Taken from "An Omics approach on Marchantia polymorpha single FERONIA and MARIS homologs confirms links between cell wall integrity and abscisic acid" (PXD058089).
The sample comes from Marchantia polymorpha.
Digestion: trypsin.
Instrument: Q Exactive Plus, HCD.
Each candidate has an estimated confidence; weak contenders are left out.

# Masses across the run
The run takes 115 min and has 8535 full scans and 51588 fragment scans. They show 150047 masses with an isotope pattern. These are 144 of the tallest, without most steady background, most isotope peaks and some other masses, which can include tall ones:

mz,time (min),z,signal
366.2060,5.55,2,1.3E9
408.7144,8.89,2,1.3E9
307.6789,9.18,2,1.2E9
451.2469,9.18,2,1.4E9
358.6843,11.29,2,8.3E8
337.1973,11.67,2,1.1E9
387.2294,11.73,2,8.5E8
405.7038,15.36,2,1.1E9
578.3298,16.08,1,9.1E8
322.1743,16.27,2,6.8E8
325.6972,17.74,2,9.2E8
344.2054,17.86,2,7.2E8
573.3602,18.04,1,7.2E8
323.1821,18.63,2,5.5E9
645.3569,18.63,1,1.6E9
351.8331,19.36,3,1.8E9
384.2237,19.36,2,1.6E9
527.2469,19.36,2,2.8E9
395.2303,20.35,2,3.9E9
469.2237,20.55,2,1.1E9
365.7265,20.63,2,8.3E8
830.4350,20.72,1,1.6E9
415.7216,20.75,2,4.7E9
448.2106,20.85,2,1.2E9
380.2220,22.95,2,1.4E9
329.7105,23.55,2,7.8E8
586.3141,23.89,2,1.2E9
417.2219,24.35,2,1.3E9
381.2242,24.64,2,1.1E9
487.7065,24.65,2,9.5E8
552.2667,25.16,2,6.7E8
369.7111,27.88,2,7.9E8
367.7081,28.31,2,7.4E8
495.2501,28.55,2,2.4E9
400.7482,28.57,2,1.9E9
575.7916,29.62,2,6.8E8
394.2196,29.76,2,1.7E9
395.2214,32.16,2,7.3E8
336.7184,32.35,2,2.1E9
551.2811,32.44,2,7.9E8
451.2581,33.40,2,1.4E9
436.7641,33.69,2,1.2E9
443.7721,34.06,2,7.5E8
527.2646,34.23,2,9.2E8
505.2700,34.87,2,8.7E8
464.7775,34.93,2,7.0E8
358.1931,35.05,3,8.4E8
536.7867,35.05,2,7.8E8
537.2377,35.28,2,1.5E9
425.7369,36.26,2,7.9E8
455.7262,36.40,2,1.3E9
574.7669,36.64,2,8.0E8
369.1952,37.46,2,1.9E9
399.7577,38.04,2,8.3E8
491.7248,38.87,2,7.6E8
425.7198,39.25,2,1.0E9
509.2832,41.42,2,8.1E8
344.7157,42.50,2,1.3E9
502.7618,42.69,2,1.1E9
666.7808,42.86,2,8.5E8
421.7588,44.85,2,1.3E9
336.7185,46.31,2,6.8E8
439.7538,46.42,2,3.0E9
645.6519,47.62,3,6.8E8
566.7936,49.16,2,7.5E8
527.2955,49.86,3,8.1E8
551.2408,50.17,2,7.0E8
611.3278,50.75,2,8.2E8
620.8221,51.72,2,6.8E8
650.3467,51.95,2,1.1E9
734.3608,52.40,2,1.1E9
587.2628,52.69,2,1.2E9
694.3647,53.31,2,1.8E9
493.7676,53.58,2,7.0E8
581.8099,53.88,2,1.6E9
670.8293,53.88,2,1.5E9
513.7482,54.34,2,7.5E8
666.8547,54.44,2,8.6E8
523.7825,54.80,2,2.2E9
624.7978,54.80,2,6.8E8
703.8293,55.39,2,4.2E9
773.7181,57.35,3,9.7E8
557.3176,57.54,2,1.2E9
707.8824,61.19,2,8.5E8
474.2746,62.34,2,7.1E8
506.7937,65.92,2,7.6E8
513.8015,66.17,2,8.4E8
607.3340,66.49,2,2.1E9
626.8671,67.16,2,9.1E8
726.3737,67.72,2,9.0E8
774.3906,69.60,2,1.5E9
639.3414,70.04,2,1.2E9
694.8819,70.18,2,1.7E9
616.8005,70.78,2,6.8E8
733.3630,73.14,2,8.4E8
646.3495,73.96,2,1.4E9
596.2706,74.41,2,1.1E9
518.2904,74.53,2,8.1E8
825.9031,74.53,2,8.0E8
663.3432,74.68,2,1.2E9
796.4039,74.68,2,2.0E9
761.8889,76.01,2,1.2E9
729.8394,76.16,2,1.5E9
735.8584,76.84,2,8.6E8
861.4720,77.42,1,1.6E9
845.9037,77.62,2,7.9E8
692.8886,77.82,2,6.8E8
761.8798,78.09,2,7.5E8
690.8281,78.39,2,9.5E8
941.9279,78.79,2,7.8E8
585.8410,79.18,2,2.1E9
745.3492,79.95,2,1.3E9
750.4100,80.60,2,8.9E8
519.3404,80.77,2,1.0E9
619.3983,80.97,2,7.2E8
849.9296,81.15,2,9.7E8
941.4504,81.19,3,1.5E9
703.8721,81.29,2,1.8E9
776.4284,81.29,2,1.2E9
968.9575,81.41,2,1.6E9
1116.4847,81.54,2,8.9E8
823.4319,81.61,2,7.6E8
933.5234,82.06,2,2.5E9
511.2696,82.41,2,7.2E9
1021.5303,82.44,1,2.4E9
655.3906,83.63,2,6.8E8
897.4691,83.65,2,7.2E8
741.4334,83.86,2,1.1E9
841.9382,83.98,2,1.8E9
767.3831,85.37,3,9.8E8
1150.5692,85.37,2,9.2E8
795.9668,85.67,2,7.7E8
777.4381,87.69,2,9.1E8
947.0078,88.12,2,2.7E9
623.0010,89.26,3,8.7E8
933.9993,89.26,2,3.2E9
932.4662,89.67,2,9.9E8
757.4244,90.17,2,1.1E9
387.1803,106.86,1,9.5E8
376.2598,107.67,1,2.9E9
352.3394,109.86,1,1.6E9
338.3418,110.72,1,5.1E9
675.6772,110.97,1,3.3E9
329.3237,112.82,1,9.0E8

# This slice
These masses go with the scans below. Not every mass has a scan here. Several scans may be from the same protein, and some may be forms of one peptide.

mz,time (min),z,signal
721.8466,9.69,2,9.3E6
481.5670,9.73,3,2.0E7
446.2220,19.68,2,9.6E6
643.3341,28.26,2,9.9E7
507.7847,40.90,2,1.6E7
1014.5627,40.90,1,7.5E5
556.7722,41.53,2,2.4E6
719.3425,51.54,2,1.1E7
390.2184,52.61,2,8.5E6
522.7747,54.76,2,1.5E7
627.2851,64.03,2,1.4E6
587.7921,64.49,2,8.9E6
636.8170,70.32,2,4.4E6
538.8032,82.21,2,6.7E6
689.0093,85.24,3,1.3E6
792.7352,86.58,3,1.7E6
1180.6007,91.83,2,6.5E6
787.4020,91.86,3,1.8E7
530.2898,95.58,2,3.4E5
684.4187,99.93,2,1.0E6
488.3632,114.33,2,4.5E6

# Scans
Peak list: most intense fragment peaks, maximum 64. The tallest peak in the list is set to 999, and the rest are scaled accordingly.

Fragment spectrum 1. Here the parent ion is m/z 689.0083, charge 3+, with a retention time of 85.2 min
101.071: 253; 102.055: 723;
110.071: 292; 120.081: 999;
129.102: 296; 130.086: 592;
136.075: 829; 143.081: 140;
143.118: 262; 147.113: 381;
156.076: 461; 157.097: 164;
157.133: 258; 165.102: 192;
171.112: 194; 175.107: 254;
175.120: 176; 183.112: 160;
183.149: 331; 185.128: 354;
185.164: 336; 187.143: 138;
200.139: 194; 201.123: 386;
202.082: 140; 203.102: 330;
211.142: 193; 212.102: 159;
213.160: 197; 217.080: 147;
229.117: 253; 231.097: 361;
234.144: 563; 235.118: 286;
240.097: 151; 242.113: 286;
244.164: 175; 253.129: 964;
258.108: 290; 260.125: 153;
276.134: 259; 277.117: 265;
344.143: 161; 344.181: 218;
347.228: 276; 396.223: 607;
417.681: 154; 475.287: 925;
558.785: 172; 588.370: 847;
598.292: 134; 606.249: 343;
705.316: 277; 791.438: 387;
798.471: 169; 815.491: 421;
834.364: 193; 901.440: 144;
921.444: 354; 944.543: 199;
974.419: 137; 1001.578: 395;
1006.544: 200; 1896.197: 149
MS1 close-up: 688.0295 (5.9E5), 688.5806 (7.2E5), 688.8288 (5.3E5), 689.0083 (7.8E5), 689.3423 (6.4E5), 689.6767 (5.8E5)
Ions assigned: 147.113 y1 +K | 234.144 y2 +S | 347.228 y3 +I | 475.287 y5 +GA | 588.370 y6 +L | 815.491 y8 +QV | 944.543 y9 +E | 276.134 b2 +FQ | 606.249 b5 +SNE | 705.316 b6 +V | 834.364 b7 +E | 129.102 y1-H2O | 130.086 y1-NH3 | 201.123 y4-NH3 2+ | 798.471 y8-NH3 | 974.419 b9-H2O | 101.071 immonium Q | 102.055 immonium E | 120.081 immonium F
Peptide: FQSNEVEASEEQVLGAISK 99%
Protein: Uncharacterized protein (AXG93_402s1480, A0A176WEN6)

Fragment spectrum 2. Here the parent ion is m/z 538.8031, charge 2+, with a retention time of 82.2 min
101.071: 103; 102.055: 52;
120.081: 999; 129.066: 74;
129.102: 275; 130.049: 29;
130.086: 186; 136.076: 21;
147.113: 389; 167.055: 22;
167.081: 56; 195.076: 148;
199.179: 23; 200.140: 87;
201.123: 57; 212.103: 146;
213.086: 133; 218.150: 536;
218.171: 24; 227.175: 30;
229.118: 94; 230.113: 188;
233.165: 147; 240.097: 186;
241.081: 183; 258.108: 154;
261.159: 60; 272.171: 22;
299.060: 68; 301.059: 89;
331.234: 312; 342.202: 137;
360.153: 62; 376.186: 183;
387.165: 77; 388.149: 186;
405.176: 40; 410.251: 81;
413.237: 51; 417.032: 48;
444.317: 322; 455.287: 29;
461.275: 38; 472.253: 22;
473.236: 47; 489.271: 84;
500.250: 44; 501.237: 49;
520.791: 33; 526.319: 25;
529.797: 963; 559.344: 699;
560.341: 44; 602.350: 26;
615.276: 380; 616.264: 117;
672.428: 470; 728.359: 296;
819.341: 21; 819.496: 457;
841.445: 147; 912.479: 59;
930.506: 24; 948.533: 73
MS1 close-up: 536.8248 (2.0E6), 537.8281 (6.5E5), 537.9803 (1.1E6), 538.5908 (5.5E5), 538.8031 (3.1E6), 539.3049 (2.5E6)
Ions assigned: 147.113 y1 +K | 218.150 y2 +A | 331.234 y3 +L | 444.317 y4 +I | 559.344 y5 +D | 672.428 y6 +L | 819.496 y7 +F | 410.251 y7 2+ | 948.533 y8 +E | 258.108 b2 +QE | 405.176 b3 +F | 129.102 y1-H2O | 130.086 y1-NH3 | 200.140 y2-H2O | 201.123 y2-NH3 | 240.097 b2-H2O | 241.081 b2-NH3 | 387.165 b3-H2O | 388.149 b3-NH3 | 500.250 b4-H2O | 501.237 b4-NH3 | 615.276 b5-H2O | 616.264 b5-NH3 | 728.359 b6-H2O | 841.445 b7-H2O | 912.479 b8-H2O | 101.071 a1 | 230.113 a2 | 529.797 p-H2O 2+ | 199.179 IL-CO internal | 227.175 IL internal | 229.118 LD internal | 233.165 FL-CO internal | 261.159 FL internal | 342.202 LDI internal | 376.186 FLD internal | 413.237 DILA internal | 455.287 LDIL internal | 489.271 FLDI internal | 102.055 immonium E | 120.081 immonium F
Peptide: QEFLDILAK 99%
Protein: RNA helicase (AXG93_3253s1250, A0A176WPP0)

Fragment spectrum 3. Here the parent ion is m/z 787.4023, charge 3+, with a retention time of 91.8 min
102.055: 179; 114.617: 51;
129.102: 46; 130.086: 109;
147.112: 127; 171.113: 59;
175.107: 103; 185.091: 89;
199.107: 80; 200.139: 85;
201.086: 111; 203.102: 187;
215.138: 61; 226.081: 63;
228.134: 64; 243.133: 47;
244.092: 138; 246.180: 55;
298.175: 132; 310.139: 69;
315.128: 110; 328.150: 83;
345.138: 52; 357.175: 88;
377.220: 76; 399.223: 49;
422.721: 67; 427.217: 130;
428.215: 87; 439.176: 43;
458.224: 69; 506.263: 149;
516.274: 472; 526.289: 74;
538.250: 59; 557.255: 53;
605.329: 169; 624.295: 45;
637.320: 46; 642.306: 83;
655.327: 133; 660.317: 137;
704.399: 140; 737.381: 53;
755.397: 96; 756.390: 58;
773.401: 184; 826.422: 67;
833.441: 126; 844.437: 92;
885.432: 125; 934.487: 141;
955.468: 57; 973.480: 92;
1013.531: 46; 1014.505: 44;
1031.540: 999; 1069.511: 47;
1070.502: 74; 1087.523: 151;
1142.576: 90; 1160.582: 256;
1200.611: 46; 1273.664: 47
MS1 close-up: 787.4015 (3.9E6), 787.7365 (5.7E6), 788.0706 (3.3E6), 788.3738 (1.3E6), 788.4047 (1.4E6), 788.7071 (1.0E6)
Ions assigned: 147.112 y1 +K | 246.180 y2 +V | 377.220 y3 +M | 506.263 y4 +E | 605.329 y5 +V | 704.399 y6 +V | 833.441 y7 +E | 934.487 y8 +T | 1031.540 y9 +P | 516.274 y9 2+ | 1160.582 y10 +E | 1273.664 y11 +I | 203.102 b2 +TT | 660.317 b6 | 773.401 b7 +I | 844.437 b8 +A | 973.480 b9 +E | 1087.523 b10 +N | 1200.611 b11 +I | 129.102 y1-H2O | 130.086 y1-NH3 | 1013.531 y9-H2O | 1014.505 y9-NH3 | 1142.576 y10-H2O | 185.091 b2-H2O | 298.175 b3-H2O | 399.223 b4-H2O | 642.306 b6-H2O | 755.397 b7-H2O | 826.422 b8-H2O | 955.468 b9-H2O | 1069.511 b10-H2O | 1070.502 b10-NH3 | 175.107 a2 | 171.113 PT-CO internal | 199.107 PT internal | 200.139 NI-CO internal | 201.086 AE internal | 215.138 TL internal | 228.134 NI internal | 243.133 IE internal | 244.092 DQ internal | 310.139 EPT-H2O internal | 315.128 AEN internal | 328.150 EPT internal | 345.138 TDQ internal | 357.175 DQI internal | 427.217 PTEV internal | 428.215 DQIA internal | 458.224 LTDQ internal | 526.289 PTEVV internal | 655.327 PTEVVE internal | 102.055 immonium E
Peptide: TTLTDQIAENIEPTEVVEMVK 99%
Protein: W2 domain-containing protein (Mp_1g04800, A0AAF6ALK0)

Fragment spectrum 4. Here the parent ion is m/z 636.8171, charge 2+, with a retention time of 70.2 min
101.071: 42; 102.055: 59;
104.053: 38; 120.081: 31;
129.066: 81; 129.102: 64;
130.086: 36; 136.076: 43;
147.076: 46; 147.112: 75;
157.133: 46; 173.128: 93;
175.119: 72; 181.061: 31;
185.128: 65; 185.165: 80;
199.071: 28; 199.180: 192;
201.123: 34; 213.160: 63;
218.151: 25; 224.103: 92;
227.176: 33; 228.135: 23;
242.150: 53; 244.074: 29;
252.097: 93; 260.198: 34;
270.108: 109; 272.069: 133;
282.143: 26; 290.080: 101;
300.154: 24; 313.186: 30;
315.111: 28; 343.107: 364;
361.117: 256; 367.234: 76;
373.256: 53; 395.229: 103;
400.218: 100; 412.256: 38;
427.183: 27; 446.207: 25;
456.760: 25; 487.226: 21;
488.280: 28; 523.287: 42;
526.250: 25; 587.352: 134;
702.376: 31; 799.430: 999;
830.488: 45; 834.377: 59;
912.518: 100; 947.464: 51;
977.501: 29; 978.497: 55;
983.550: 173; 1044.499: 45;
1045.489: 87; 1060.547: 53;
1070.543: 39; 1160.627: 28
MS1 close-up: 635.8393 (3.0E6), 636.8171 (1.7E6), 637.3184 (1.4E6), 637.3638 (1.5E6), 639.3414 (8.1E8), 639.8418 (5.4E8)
Ions assigned: 175.119 y1 +R | 373.256 y3 +VV | 488.280 y4 +D | 587.352 y5 +V | 702.376 y6 +D | 799.430 y7 +P | 400.218 y7 2+ | 912.518 y8 +L | 456.760 y8 2+ | 983.550 y9 +A | 290.080 b2 +EC(cam) | 361.117 b3 +A | 272.069 b2-H2O | 343.107 b3-H2O | 102.055 a1 | 157.133 AL-CO internal | 185.128 AL internal | 427.183 PDVD internal | 526.250 PDVDV internal
Peptide: EC(cam)ALPDVDVVR 99%
Protein: W2 domain-containing protein (Mp_1g04800, A0AAF6ALK0)

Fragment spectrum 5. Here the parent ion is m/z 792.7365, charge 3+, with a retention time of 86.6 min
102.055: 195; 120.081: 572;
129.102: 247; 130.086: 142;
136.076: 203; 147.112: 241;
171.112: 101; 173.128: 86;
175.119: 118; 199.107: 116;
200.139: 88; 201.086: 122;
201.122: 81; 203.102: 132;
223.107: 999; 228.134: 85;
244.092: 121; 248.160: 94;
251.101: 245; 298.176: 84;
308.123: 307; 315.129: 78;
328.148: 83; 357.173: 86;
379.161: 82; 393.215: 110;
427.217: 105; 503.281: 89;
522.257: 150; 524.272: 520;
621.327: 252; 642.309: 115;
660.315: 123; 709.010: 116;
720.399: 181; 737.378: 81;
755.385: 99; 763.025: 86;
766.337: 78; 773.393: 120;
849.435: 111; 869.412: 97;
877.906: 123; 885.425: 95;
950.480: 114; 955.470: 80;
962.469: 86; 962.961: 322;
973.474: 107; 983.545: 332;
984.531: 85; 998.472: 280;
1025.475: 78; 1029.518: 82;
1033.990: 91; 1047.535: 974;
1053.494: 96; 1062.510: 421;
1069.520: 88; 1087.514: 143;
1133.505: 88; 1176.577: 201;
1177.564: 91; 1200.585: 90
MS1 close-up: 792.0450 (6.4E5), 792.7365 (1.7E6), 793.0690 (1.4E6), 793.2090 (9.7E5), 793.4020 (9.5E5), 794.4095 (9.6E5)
Against scan 3, this peptide measures about 16.00 Da heavier. Recurring here: scan 3's b2, b6, b9, b10 and y1. Moved by the same mass: scan 3's y3 to 393.215, y4 to 522.257, y5 to 621.327, y6 to 720.399, y7 to 849.435.
Ions assigned: 147.112 y1 +K | 393.215 y3 +M(ox)V | 522.257 y4 +E | 621.327 y5 +V | 720.399 y6 +V | 849.435 y7 +E | 950.480 y8 +T | 1047.535 y9 +P | 524.272 y9 2+ | 1176.577 y10 +E | 203.102 b2 +TT | 660.315 b6 | 973.474 b9 +IAE | 1087.514 b10 +N | 129.102 y1-H2O | 130.086 y1-NH3 | 1029.518 y9-H2O | 298.176 b3-H2O | 642.309 b6-H2O | 755.385 b7-H2O | 955.470 b9-H2O | 1069.520 b10-H2O | 315.129 AEN internal | 328.148 EPT internal | 357.173 DQI internal | 427.217 PTEV internal | 102.055 immonium E
Peptide: TTLTDQIAENIEPTEVVEM(ox)VK 99%
Protein: W2 domain-containing protein (Mp_1g04800, A0AAF6ALK0)

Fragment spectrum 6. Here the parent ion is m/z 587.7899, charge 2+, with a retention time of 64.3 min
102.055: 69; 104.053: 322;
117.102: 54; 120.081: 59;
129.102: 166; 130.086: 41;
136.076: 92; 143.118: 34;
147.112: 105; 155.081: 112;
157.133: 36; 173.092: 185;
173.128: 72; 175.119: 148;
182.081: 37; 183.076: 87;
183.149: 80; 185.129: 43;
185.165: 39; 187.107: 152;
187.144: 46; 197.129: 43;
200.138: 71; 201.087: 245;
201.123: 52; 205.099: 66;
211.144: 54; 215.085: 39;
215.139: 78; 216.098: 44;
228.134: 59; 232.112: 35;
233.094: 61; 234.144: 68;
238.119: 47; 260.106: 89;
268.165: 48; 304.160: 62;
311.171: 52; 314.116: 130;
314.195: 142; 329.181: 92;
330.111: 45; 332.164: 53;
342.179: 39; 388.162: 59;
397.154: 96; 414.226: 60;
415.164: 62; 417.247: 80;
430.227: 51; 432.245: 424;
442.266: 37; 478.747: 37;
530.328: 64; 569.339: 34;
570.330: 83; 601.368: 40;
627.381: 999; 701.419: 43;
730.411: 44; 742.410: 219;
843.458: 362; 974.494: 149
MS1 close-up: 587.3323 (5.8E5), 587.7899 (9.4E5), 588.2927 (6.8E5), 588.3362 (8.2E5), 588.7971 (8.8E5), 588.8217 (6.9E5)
Ions assigned: 175.119 y1 +R | 304.160 y2 +E | 417.247 y3 +L | 530.328 y4 +L | 627.381 y5 +P | 314.195 y5 2+ | 742.410 y6 +D | 843.458 y7 +T | 974.494 y8 +M | 201.087 b2 +EA | 478.747 y8-H2O 2+ | 183.076 b2-H2O | 314.116 b3-H2O | 415.164 b4-H2O | 102.055 a1 | 173.092 a2 | 183.149 PL-CO internal | 205.099 MT-CO internal | 211.144 PL internal | 215.085 MT-H2O internal | 233.094 MT internal | 104.053 immonium M
Peptide: EAMTDPLLER 99%
Protein: RNA helicase (AXG93_3253s1250, A0A176WPP0)

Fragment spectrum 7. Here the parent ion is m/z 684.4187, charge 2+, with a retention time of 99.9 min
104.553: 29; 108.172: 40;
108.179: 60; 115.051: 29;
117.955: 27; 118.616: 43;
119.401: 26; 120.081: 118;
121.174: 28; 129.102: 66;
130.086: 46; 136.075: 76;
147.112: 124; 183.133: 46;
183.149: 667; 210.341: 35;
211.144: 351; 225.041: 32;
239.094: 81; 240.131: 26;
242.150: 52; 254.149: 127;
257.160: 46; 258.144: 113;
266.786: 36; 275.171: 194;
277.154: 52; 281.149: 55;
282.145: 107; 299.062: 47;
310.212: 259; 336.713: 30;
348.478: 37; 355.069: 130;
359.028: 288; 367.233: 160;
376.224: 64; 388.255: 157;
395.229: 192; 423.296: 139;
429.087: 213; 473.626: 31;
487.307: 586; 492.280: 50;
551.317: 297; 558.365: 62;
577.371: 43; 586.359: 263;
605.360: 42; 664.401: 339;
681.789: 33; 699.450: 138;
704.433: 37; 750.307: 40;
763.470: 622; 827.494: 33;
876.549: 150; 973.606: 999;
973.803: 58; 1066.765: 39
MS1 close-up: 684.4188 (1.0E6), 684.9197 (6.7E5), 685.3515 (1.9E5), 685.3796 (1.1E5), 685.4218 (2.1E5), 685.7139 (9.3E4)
Ions assigned: 147.112 y1 +K | 275.171 y2 +Q | 388.255 y3 +I | 551.317 y4 +Y | 664.401 y5 +L | 763.470 y6 +V | 876.549 y7 +I | 973.606 y8 +P | 487.307 y8 2+ | 282.145 b3 +(pyro)-QGI | 395.229 b4 +L | 492.280 b5 +P | 605.360 b6 +I | 704.433 b7 +V | 129.102 y1-H2O | 130.086 y1-NH3 | 257.160 y2-H2O | 258.144 y2-NH3 | 254.149 a3 | 367.233 a4 | 577.371 a6 | 183.149 LP-CO internal | 211.144 LP internal | 242.150 IQ internal | 277.154 LY internal | 310.212 PIV internal | 376.224 VLY internal | 423.296 LPIV internal | 586.359 PIVLY internal | 136.075 immonium Y
Peptide: (pyro)-QGILPIVLYIQK 99%
Protein: W2 domain-containing protein (Mp_1g04800, A0AAF6ALK0)

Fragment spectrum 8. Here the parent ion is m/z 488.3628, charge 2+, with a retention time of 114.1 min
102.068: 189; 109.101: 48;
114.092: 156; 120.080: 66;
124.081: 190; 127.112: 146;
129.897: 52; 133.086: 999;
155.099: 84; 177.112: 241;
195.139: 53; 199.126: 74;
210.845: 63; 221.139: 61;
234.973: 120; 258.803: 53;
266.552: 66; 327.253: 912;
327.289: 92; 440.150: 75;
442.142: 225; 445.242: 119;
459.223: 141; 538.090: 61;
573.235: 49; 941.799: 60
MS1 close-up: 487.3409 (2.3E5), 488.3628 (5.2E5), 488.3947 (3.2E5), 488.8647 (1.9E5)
Ions assigned: nothing assigned
Peptide: unassigned

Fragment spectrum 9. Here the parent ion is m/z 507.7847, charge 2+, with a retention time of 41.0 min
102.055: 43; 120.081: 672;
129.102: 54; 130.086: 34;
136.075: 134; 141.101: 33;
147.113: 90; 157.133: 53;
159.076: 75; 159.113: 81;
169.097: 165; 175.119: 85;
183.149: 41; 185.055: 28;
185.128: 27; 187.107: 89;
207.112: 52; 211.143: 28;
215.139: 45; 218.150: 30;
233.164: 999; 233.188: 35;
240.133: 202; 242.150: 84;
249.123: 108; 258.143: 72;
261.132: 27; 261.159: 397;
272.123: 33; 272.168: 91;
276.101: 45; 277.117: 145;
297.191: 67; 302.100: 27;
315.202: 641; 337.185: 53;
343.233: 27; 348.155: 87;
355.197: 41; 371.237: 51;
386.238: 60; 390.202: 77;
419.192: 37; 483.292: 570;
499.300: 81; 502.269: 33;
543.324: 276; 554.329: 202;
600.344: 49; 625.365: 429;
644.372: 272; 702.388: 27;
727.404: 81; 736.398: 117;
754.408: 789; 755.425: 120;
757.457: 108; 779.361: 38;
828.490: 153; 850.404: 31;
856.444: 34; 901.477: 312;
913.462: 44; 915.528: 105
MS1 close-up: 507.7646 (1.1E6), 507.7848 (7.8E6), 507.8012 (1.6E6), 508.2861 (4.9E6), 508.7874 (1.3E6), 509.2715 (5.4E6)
Ions assigned: 147.113 y1 +K | 218.150 y2 +A | 315.202 y3 +P | 386.238 y4 +A | 483.292 y5 +P | 242.150 y5 2+ | 554.329 y6 +A | 625.365 y7 +A | 754.408 y8 +E | 901.477 y9 +F | 261.159 b2 +IF | 390.202 b3 +E | 129.102 y1-H2O | 130.086 y1-NH3 | 297.191 y3-H2O | 736.398 y8-H2O | 233.164 a2 | 141.101 AP-CO internal | 169.097 AP internal | 240.133 AAP internal | 249.123 FE-CO internal | 272.123 EAA internal | 277.117 FE internal | 337.185 APAP internal | 348.155 FEA internal | 419.192 FEAA internal | 102.055 immonium E | 120.081 immonium F
Peptide: IFEAAPAPAK 99%
Protein: RNA helicase (AXG93_3253s1250, A0A176WPP0)
Probable second peptide in the scan: VSAITPATVR (2+, m/z 507.80): 175.119 y1 | 187.107 b2 | 258.143 b3 | 543.324 y5 | 644.372 y6 | 757.457 y7 | 828.490 y8 | 915.528 y9

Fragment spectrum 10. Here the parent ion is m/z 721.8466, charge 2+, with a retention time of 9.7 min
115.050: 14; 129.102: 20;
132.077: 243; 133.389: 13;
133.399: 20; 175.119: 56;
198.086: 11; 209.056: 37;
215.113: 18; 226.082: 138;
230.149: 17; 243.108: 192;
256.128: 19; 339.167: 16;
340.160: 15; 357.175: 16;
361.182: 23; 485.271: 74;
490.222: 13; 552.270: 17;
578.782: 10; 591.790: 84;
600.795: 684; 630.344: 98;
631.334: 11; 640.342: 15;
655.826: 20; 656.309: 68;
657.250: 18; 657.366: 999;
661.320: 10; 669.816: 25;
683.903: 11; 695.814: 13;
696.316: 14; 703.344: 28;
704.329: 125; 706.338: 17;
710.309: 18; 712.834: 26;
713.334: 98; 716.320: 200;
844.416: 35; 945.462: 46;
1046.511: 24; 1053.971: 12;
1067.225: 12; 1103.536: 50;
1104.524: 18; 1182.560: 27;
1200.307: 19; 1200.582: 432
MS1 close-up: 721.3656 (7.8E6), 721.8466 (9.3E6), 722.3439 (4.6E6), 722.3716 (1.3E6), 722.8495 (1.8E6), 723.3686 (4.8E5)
Ions assigned: 175.119 y1 +R | 361.182 y3 +GE | 490.222 y4 +E | 716.320 y6 +PE | 844.416 y7 +K | 945.462 y8 +T | 1046.511 y9 +T | 1103.536 y10 +G | 552.270 y10 2+ | 1200.582 y11 +P | 600.795 y11 2+ | 243.108 b2 +NQ | 340.160 b3 +P | 591.790 y11-H2O 2+ | 656.309 y12-NH3 2+ | 226.082 b2-NH3 | 215.113 a2 | 712.834 p-H2O 2+ | 713.334 p-NH3 2+ | 230.149 TK internal | 256.128 PGT internal | 357.175 PGTT internal | 485.271 PGTTK internal
Peptide: NQPGTTKPEEGER 99%
Protein: W2 domain-containing protein (Mp_1g04800, A0AAF6ALK0)

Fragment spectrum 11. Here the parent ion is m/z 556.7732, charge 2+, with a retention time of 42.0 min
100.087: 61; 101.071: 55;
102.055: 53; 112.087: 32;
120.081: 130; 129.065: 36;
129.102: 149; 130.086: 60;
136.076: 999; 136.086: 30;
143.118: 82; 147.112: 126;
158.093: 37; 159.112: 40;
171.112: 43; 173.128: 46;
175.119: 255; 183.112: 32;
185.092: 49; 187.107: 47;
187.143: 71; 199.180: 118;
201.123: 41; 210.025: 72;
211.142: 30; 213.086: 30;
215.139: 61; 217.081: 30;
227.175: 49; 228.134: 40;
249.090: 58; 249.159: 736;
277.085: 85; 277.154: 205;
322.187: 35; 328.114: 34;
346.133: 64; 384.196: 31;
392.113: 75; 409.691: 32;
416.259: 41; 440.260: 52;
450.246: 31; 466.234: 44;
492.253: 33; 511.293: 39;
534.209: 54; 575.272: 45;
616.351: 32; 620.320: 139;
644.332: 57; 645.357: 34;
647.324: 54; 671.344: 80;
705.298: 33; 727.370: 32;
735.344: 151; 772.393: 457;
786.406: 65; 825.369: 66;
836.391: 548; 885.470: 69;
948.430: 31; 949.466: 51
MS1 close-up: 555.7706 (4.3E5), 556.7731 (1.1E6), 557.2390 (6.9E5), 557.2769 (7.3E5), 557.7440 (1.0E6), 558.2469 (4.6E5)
Ions assigned: 175.119 y1 +R | 416.259 y3 +LQ | 620.320 y5 +GM(ox) | 735.344 y6 +D | 836.391 y7 +T | 949.466 y8 +L | 277.154 b2 +YL | 158.093 y1-NH3 | 671.344 y6-CH4SO | 772.393 y7-CH4SO | 409.691 y7-H2O 2+ | 466.234 y8-H2O 2+ | 249.159 a2 | 187.143 LT-CO internal | 215.139 LT internal | 217.081 TD internal | 101.071 immonium Q | 112.087 immonium R-NH3 | 136.076 immonium Y
Peptide: YLTDGM(ox)LQR 99%
Protein: RNA helicase (AXG93_3253s1250, A0A176WPP0)

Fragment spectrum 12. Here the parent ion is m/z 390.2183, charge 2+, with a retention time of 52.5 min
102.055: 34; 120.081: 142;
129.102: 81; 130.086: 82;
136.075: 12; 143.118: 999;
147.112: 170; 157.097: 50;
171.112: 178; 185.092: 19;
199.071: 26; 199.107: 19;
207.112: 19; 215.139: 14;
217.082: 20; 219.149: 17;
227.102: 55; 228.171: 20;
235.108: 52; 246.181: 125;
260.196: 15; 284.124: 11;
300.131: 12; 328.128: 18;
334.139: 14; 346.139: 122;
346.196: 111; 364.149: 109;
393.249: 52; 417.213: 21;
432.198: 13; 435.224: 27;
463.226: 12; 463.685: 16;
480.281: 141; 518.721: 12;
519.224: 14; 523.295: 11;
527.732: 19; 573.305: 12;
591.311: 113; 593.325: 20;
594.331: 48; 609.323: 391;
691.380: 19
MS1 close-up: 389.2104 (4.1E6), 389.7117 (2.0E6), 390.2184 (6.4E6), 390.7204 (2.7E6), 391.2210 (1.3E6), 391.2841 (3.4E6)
Ions assigned: 147.112 y1 +K | 246.181 y2 +V | 393.249 y3 +F | 480.281 y4 +S | 609.323 y5 +E | 171.112 b2 +GL | 129.102 y1-H2O | 130.086 y1-NH3 | 228.171 y2-H2O | 591.311 y5-H2O | 143.118 a2 | 199.071 ES-H2O internal | 207.112 SF-CO internal | 217.082 ES internal | 235.108 SF internal | 346.139 ESF-H2O internal | 364.149 ESF internal | 102.055 immonium E | 120.081 immonium F
Peptide: GLESFVK 98%
Protein: W2 domain-containing protein (Mp_1g04800, A0AAF6ALK0)

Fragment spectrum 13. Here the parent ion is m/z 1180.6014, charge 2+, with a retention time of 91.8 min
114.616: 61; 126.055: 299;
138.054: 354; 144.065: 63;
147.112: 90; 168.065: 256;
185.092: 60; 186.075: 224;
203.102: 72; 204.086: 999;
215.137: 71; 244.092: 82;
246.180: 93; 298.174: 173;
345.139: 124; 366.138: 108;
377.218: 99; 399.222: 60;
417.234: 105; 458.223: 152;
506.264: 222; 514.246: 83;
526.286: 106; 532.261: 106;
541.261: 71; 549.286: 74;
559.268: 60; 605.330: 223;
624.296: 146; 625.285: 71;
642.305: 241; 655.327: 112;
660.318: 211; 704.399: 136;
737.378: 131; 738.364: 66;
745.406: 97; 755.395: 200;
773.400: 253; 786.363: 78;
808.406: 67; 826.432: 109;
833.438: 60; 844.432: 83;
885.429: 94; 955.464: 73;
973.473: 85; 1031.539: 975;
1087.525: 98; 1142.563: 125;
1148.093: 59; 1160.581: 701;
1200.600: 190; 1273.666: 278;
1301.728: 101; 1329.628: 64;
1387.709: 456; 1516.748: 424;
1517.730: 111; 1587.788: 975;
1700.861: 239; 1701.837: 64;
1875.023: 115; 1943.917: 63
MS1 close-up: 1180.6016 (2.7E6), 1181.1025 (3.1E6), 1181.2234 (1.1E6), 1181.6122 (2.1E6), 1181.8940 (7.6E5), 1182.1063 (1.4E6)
Same neutral mass as scan 3, in a different charge state and at about the same time. The peaks in common include scan 3's y3, y4, y5, y6, y7, y9, y10 and y11.
Ions assigned: 147.112 y1 +K | 246.180 y2 +V | 377.218 y3 +M | 506.264 y4 +E | 605.330 y5 +V | 704.399 y6 +V | 833.438 y7 +E | 1031.539 y9 +PT | 1160.581 y10 +E | 1273.666 y11 +I | 1387.709 y12 +N | 1516.748 y13 +E | 1587.788 y14 +A | 1700.861 y15 +I | 203.102 b2 +TT | 417.234 b4 +LT | 532.261 b5 +D | 660.318 b6 +Q | 773.400 b7 +I | 844.432 b8 +A | 973.473 b9 +E | 1087.525 b10 +N | 1200.600 b11 +I | 1142.563 y10-H2O | 185.092 b2-H2O | 298.174 b3-H2O | 399.222 b4-H2O | 514.246 b5-H2O | 642.305 b6-H2O | 755.395 b7-H2O | 826.432 b8-H2O | 955.464 b9-H2O | 745.406 a7 | 215.137 TL internal | 244.092 DQ internal | 345.139 TDQ internal | 458.223 LTDQ internal | 526.286 PTEVV internal | 655.327 PTEVVE internal
Peptide: TTLTDQIAENIEPTEVVEMVK 99%
Protein: W2 domain-containing protein (Mp_1g04800, A0AAF6ALK0)

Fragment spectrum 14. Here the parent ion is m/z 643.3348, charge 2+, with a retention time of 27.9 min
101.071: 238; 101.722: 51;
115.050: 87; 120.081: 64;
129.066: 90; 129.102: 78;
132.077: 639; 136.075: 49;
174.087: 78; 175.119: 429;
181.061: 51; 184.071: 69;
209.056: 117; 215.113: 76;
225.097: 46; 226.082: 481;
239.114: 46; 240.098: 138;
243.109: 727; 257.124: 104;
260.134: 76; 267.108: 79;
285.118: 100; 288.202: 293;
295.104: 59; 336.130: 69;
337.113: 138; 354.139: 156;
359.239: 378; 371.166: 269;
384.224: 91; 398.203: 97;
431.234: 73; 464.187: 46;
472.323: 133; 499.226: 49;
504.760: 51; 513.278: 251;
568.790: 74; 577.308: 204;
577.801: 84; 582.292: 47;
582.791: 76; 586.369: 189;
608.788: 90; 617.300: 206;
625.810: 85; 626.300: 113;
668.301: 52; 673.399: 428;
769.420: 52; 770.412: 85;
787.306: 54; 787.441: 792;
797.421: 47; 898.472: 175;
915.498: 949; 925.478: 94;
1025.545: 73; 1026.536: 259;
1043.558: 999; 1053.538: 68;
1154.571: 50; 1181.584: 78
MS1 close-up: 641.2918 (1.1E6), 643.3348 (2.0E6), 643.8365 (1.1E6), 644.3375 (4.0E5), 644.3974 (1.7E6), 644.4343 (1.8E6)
Ions assigned: 175.119 y1 +R | 288.202 y2 +L | 359.239 y3 +A | 472.323 y4 +L | 586.369 y5 +N | 673.399 y6 +S | 787.441 y7 +N | 915.498 y8 +Q | 1043.558 y9 +Q | 243.109 b2 +NQ | 371.166 b3 +Q | 499.226 b4 +Q | 770.412 y7-NH3 | 898.472 y8-NH3 | 1025.545 y9-H2O | 1026.536 y9-NH3 | 513.278 y9-H2O 2+ | 577.308 y10-H2O 2+ | 577.801 y10-NH3 2+ | 225.097 b2-H2O | 226.082 b2-NH3 | 354.139 b3-NH3 | 215.113 a2 | 257.124 QQ internal | 101.071 immonium Q
Peptide: NQQQNSNLALR 99%
Protein: W2 domain-containing protein (Mp_1g04800, A0AAF6ALK0)

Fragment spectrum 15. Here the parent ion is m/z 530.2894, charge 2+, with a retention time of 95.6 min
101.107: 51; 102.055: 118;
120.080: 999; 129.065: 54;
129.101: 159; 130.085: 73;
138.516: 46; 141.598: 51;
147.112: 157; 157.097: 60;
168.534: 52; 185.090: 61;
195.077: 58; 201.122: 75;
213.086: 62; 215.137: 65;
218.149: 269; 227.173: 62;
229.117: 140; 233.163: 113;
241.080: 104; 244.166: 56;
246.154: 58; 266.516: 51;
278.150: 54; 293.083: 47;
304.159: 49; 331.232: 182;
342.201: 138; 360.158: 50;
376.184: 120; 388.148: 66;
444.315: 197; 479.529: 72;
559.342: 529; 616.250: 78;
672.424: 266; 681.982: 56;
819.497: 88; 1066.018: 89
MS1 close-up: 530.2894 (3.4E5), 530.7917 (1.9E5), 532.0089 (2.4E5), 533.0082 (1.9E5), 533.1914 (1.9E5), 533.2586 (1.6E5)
Against scan 2, this peptide measures about 17.03 Da lighter. Recurring here: scan 2's y1, y2, y3, y4, y5, y6 and y7. Shifted by that mass: that scan's b2 to 241.080, b3 to 388.148.
Ions assigned: 147.112 y1 +K | 218.149 y2 +A | 331.232 y3 +L | 444.315 y4 +I | 559.342 y5 +D | 672.424 y6 +L | 819.497 y7 +F | 241.080 b2 +(pyro)-QE | 388.148 b3 +F | 129.101 y1-H2O | 130.085 y1-NH3 | 201.122 y2-NH3 | 213.086 a2 | 227.173 IL internal | 229.117 LD internal | 342.201 LDI internal | 376.184 FLD internal | 101.107 immonium K | 102.055 immonium E | 120.080 immonium F
Peptide: (pyro)-QEFLDILAK 99%
Protein: RNA helicase (AXG93_3253s1250, A0A176WPP0)

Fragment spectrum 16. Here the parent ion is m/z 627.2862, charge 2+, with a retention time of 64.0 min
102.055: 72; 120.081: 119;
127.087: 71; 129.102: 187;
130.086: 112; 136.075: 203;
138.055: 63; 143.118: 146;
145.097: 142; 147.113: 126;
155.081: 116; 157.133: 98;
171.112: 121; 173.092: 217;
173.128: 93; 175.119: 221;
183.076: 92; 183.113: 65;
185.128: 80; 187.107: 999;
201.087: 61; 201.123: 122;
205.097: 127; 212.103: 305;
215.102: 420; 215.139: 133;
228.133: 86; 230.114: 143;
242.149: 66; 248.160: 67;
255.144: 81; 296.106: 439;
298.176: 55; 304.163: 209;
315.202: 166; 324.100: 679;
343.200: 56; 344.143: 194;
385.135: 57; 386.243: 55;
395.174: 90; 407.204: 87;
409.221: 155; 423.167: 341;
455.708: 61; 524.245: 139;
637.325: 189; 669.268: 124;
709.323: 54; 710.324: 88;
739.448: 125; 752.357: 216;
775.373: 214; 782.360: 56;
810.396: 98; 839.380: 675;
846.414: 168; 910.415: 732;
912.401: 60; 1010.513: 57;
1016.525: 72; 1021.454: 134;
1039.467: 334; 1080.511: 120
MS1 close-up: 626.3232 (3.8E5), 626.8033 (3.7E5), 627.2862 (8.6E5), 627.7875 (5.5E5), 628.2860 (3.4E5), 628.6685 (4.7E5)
Ions assigned: 175.119 y1 +R | 409.221 y3 +FS | 524.245 y4 +D | 637.325 y5 +L | 752.357 y6 +D | 839.380 y7 +S | 910.415 y8 +A | 455.708 y8 2+ | 1039.467 y9 +E | 215.102 b2 +DV | 344.143 b3 +E | 1021.454 y9-H2O | 187.107 a2 | 173.092 EA-CO internal | 183.076 EA-H2O internal | 201.087 EA internal | 102.055 immonium E | 120.081 immonium F
Peptide: DVEASDLDFSR 99%
Protein: W2 domain-containing protein (Mp_1g04800, A0AAF6ALK0)

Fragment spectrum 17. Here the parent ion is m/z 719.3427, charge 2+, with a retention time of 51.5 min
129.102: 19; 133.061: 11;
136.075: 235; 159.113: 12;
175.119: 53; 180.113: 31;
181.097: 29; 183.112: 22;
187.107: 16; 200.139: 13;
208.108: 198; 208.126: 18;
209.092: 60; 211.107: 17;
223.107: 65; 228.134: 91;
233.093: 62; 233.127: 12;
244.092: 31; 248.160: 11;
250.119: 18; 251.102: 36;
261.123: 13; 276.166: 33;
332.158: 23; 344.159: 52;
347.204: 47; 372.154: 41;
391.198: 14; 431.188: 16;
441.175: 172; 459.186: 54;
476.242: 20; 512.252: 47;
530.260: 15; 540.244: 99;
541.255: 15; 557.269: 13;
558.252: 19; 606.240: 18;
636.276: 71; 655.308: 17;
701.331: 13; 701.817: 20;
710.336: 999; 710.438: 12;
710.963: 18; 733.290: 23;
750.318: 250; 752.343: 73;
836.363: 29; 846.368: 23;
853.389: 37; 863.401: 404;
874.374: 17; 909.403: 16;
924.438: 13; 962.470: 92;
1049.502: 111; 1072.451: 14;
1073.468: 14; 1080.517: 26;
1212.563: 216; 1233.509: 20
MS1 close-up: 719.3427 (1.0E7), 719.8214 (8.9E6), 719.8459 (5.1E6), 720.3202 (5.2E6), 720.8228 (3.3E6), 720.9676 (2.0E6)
Ions assigned: 175.119 y1 +R | 276.166 y2 +T | 347.204 y3 +A | 476.242 y4 +E | 636.276 y5 +C(cam) | 750.318 y6 +N | 863.401 y7 +L | 962.470 y8 +V | 1049.502 y9 +S | 1212.563 y10 +Y | 655.308 y11 2+ +P | 733.290 y6-NH3 | 846.368 y7-NH3 | 208.108 b2-H2O | 209.092 b2-NH3 | 372.154 b3-NH3 | 459.186 b4-NH3 | 557.269 b5-H2O | 558.252 b5-NH3 | 1073.468 b9-H2O | 710.336 p-H2O 2+ | 159.113 SV-CO internal | 187.107 SV internal | 200.139 LN-CO internal | 223.107 YS-CO internal | 228.134 LN internal | 233.093 YS-H2O internal | 233.127 PY-CO internal | 251.102 YS internal | 261.123 PY internal | 136.075 immonium Y
Peptide: QPYSVLNC(cam)EATR 99%
Protein: W2 domain-containing protein (Mp_1g04800, A0AAF6ALK0)

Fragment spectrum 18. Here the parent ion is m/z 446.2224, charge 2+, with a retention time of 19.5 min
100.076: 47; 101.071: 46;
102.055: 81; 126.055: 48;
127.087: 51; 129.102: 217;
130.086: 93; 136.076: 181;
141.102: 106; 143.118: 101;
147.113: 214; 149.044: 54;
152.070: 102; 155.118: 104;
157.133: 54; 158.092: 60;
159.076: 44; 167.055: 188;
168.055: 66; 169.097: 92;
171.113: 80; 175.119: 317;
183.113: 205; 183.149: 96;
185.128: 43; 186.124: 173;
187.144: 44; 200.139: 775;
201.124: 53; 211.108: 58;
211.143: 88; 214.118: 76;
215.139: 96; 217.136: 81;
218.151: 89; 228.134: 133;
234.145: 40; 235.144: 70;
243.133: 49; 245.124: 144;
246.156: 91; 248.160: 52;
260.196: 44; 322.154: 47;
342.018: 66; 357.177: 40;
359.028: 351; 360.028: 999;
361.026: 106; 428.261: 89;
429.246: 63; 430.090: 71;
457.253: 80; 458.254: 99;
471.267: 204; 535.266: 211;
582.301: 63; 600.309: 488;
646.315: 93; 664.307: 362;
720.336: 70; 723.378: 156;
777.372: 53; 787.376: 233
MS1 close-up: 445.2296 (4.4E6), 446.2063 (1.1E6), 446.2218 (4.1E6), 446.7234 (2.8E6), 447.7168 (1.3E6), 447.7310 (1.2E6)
Ions assigned: 175.119 y1 +R | 322.154 y2 +M(ox) | 535.266 y4 +NV | 664.307 y5 +E | 228.134 b2 +NL | 357.177 b3 +E | 158.092 y1-NH3 | 471.267 y4-CH4SO | 600.309 y5-CH4SO | 211.108 b2-NH3 | 200.139 a2 | 102.055 immonium E
Peptide: NLENVM(ox)R 95%
Protein: W2 domain-containing protein (Mp_1g04800, A0AAF6ALK0)

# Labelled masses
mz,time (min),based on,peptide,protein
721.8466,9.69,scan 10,NQPGTTKPEEGER,W2 domain-containing protein (A0AAF6ALK0)
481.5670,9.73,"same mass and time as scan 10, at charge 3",NQPGTTKPEEGER,W2 domain-containing protein (A0AAF6ALK0)
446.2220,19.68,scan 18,NLENVM(ox)R,W2 domain-containing protein (A0AAF6ALK0)
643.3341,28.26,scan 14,NQQQNSNLALR,W2 domain-containing protein (A0AAF6ALK0)
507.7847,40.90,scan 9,IFEAAPAPAK,RNA helicase (A0A176WPP0)
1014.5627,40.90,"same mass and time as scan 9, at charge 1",IFEAAPAPAK,RNA helicase (A0A176WPP0)
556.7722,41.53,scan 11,YLTDGM(ox)LQR,RNA helicase (A0A176WPP0)
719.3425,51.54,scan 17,QPYSVLNC(cam)EATR,W2 domain-containing protein (A0AAF6ALK0)
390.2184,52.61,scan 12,GLESFVK,W2 domain-containing protein (A0AAF6ALK0)
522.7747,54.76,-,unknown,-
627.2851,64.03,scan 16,DVEASDLDFSR,W2 domain-containing protein (A0AAF6ALK0)
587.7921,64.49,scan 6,EAMTDPLLER,RNA helicase (A0A176WPP0)
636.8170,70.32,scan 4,EC(cam)ALPDVDVVR,W2 domain-containing protein (A0AAF6ALK0)
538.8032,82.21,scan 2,QEFLDILAK,RNA helicase (A0A176WPP0)
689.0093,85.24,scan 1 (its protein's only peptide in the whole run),FQSNEVEASEEQVLGAISK,Uncharacterized protein (A0A176WEN6) (rests on one peptide)
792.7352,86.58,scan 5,TTLTDQIAENIEPTEVVEM(ox)VK,W2 domain-containing protein (A0AAF6ALK0)
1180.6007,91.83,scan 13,TTLTDQIAENIEPTEVVEMVK,W2 domain-containing protein (A0AAF6ALK0)
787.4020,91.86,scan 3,TTLTDQIAENIEPTEVVEMVK,W2 domain-containing protein (A0AAF6ALK0)
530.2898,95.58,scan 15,(pyro)-QEFLDILAK,RNA helicase (A0A176WPP0)
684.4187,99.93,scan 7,(pyro)-QGILPIVLYIQK,W2 domain-containing protein (A0AAF6ALK0)
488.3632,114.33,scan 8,unknown,-

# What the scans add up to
- Scans 2, 6, 9, 11 and 15: 4 peptides of RNA helicase (AXG93_3253s1250, A0A176WPP0). These scans cover residues 62-70, 151-169 and 315-324 of its 714 residues.
- Scans 3, 4, 5, 7, 10, 12, 13, 14, 16, 17 and 18: 9 peptides of W2 domain-containing protein (Mp_1g04800, A0AAF6ALK0). These scans cover residues 51-61, 76-112, 123-129, 258-278, 283-293, 309-319 and 396-402 of its 411 residues.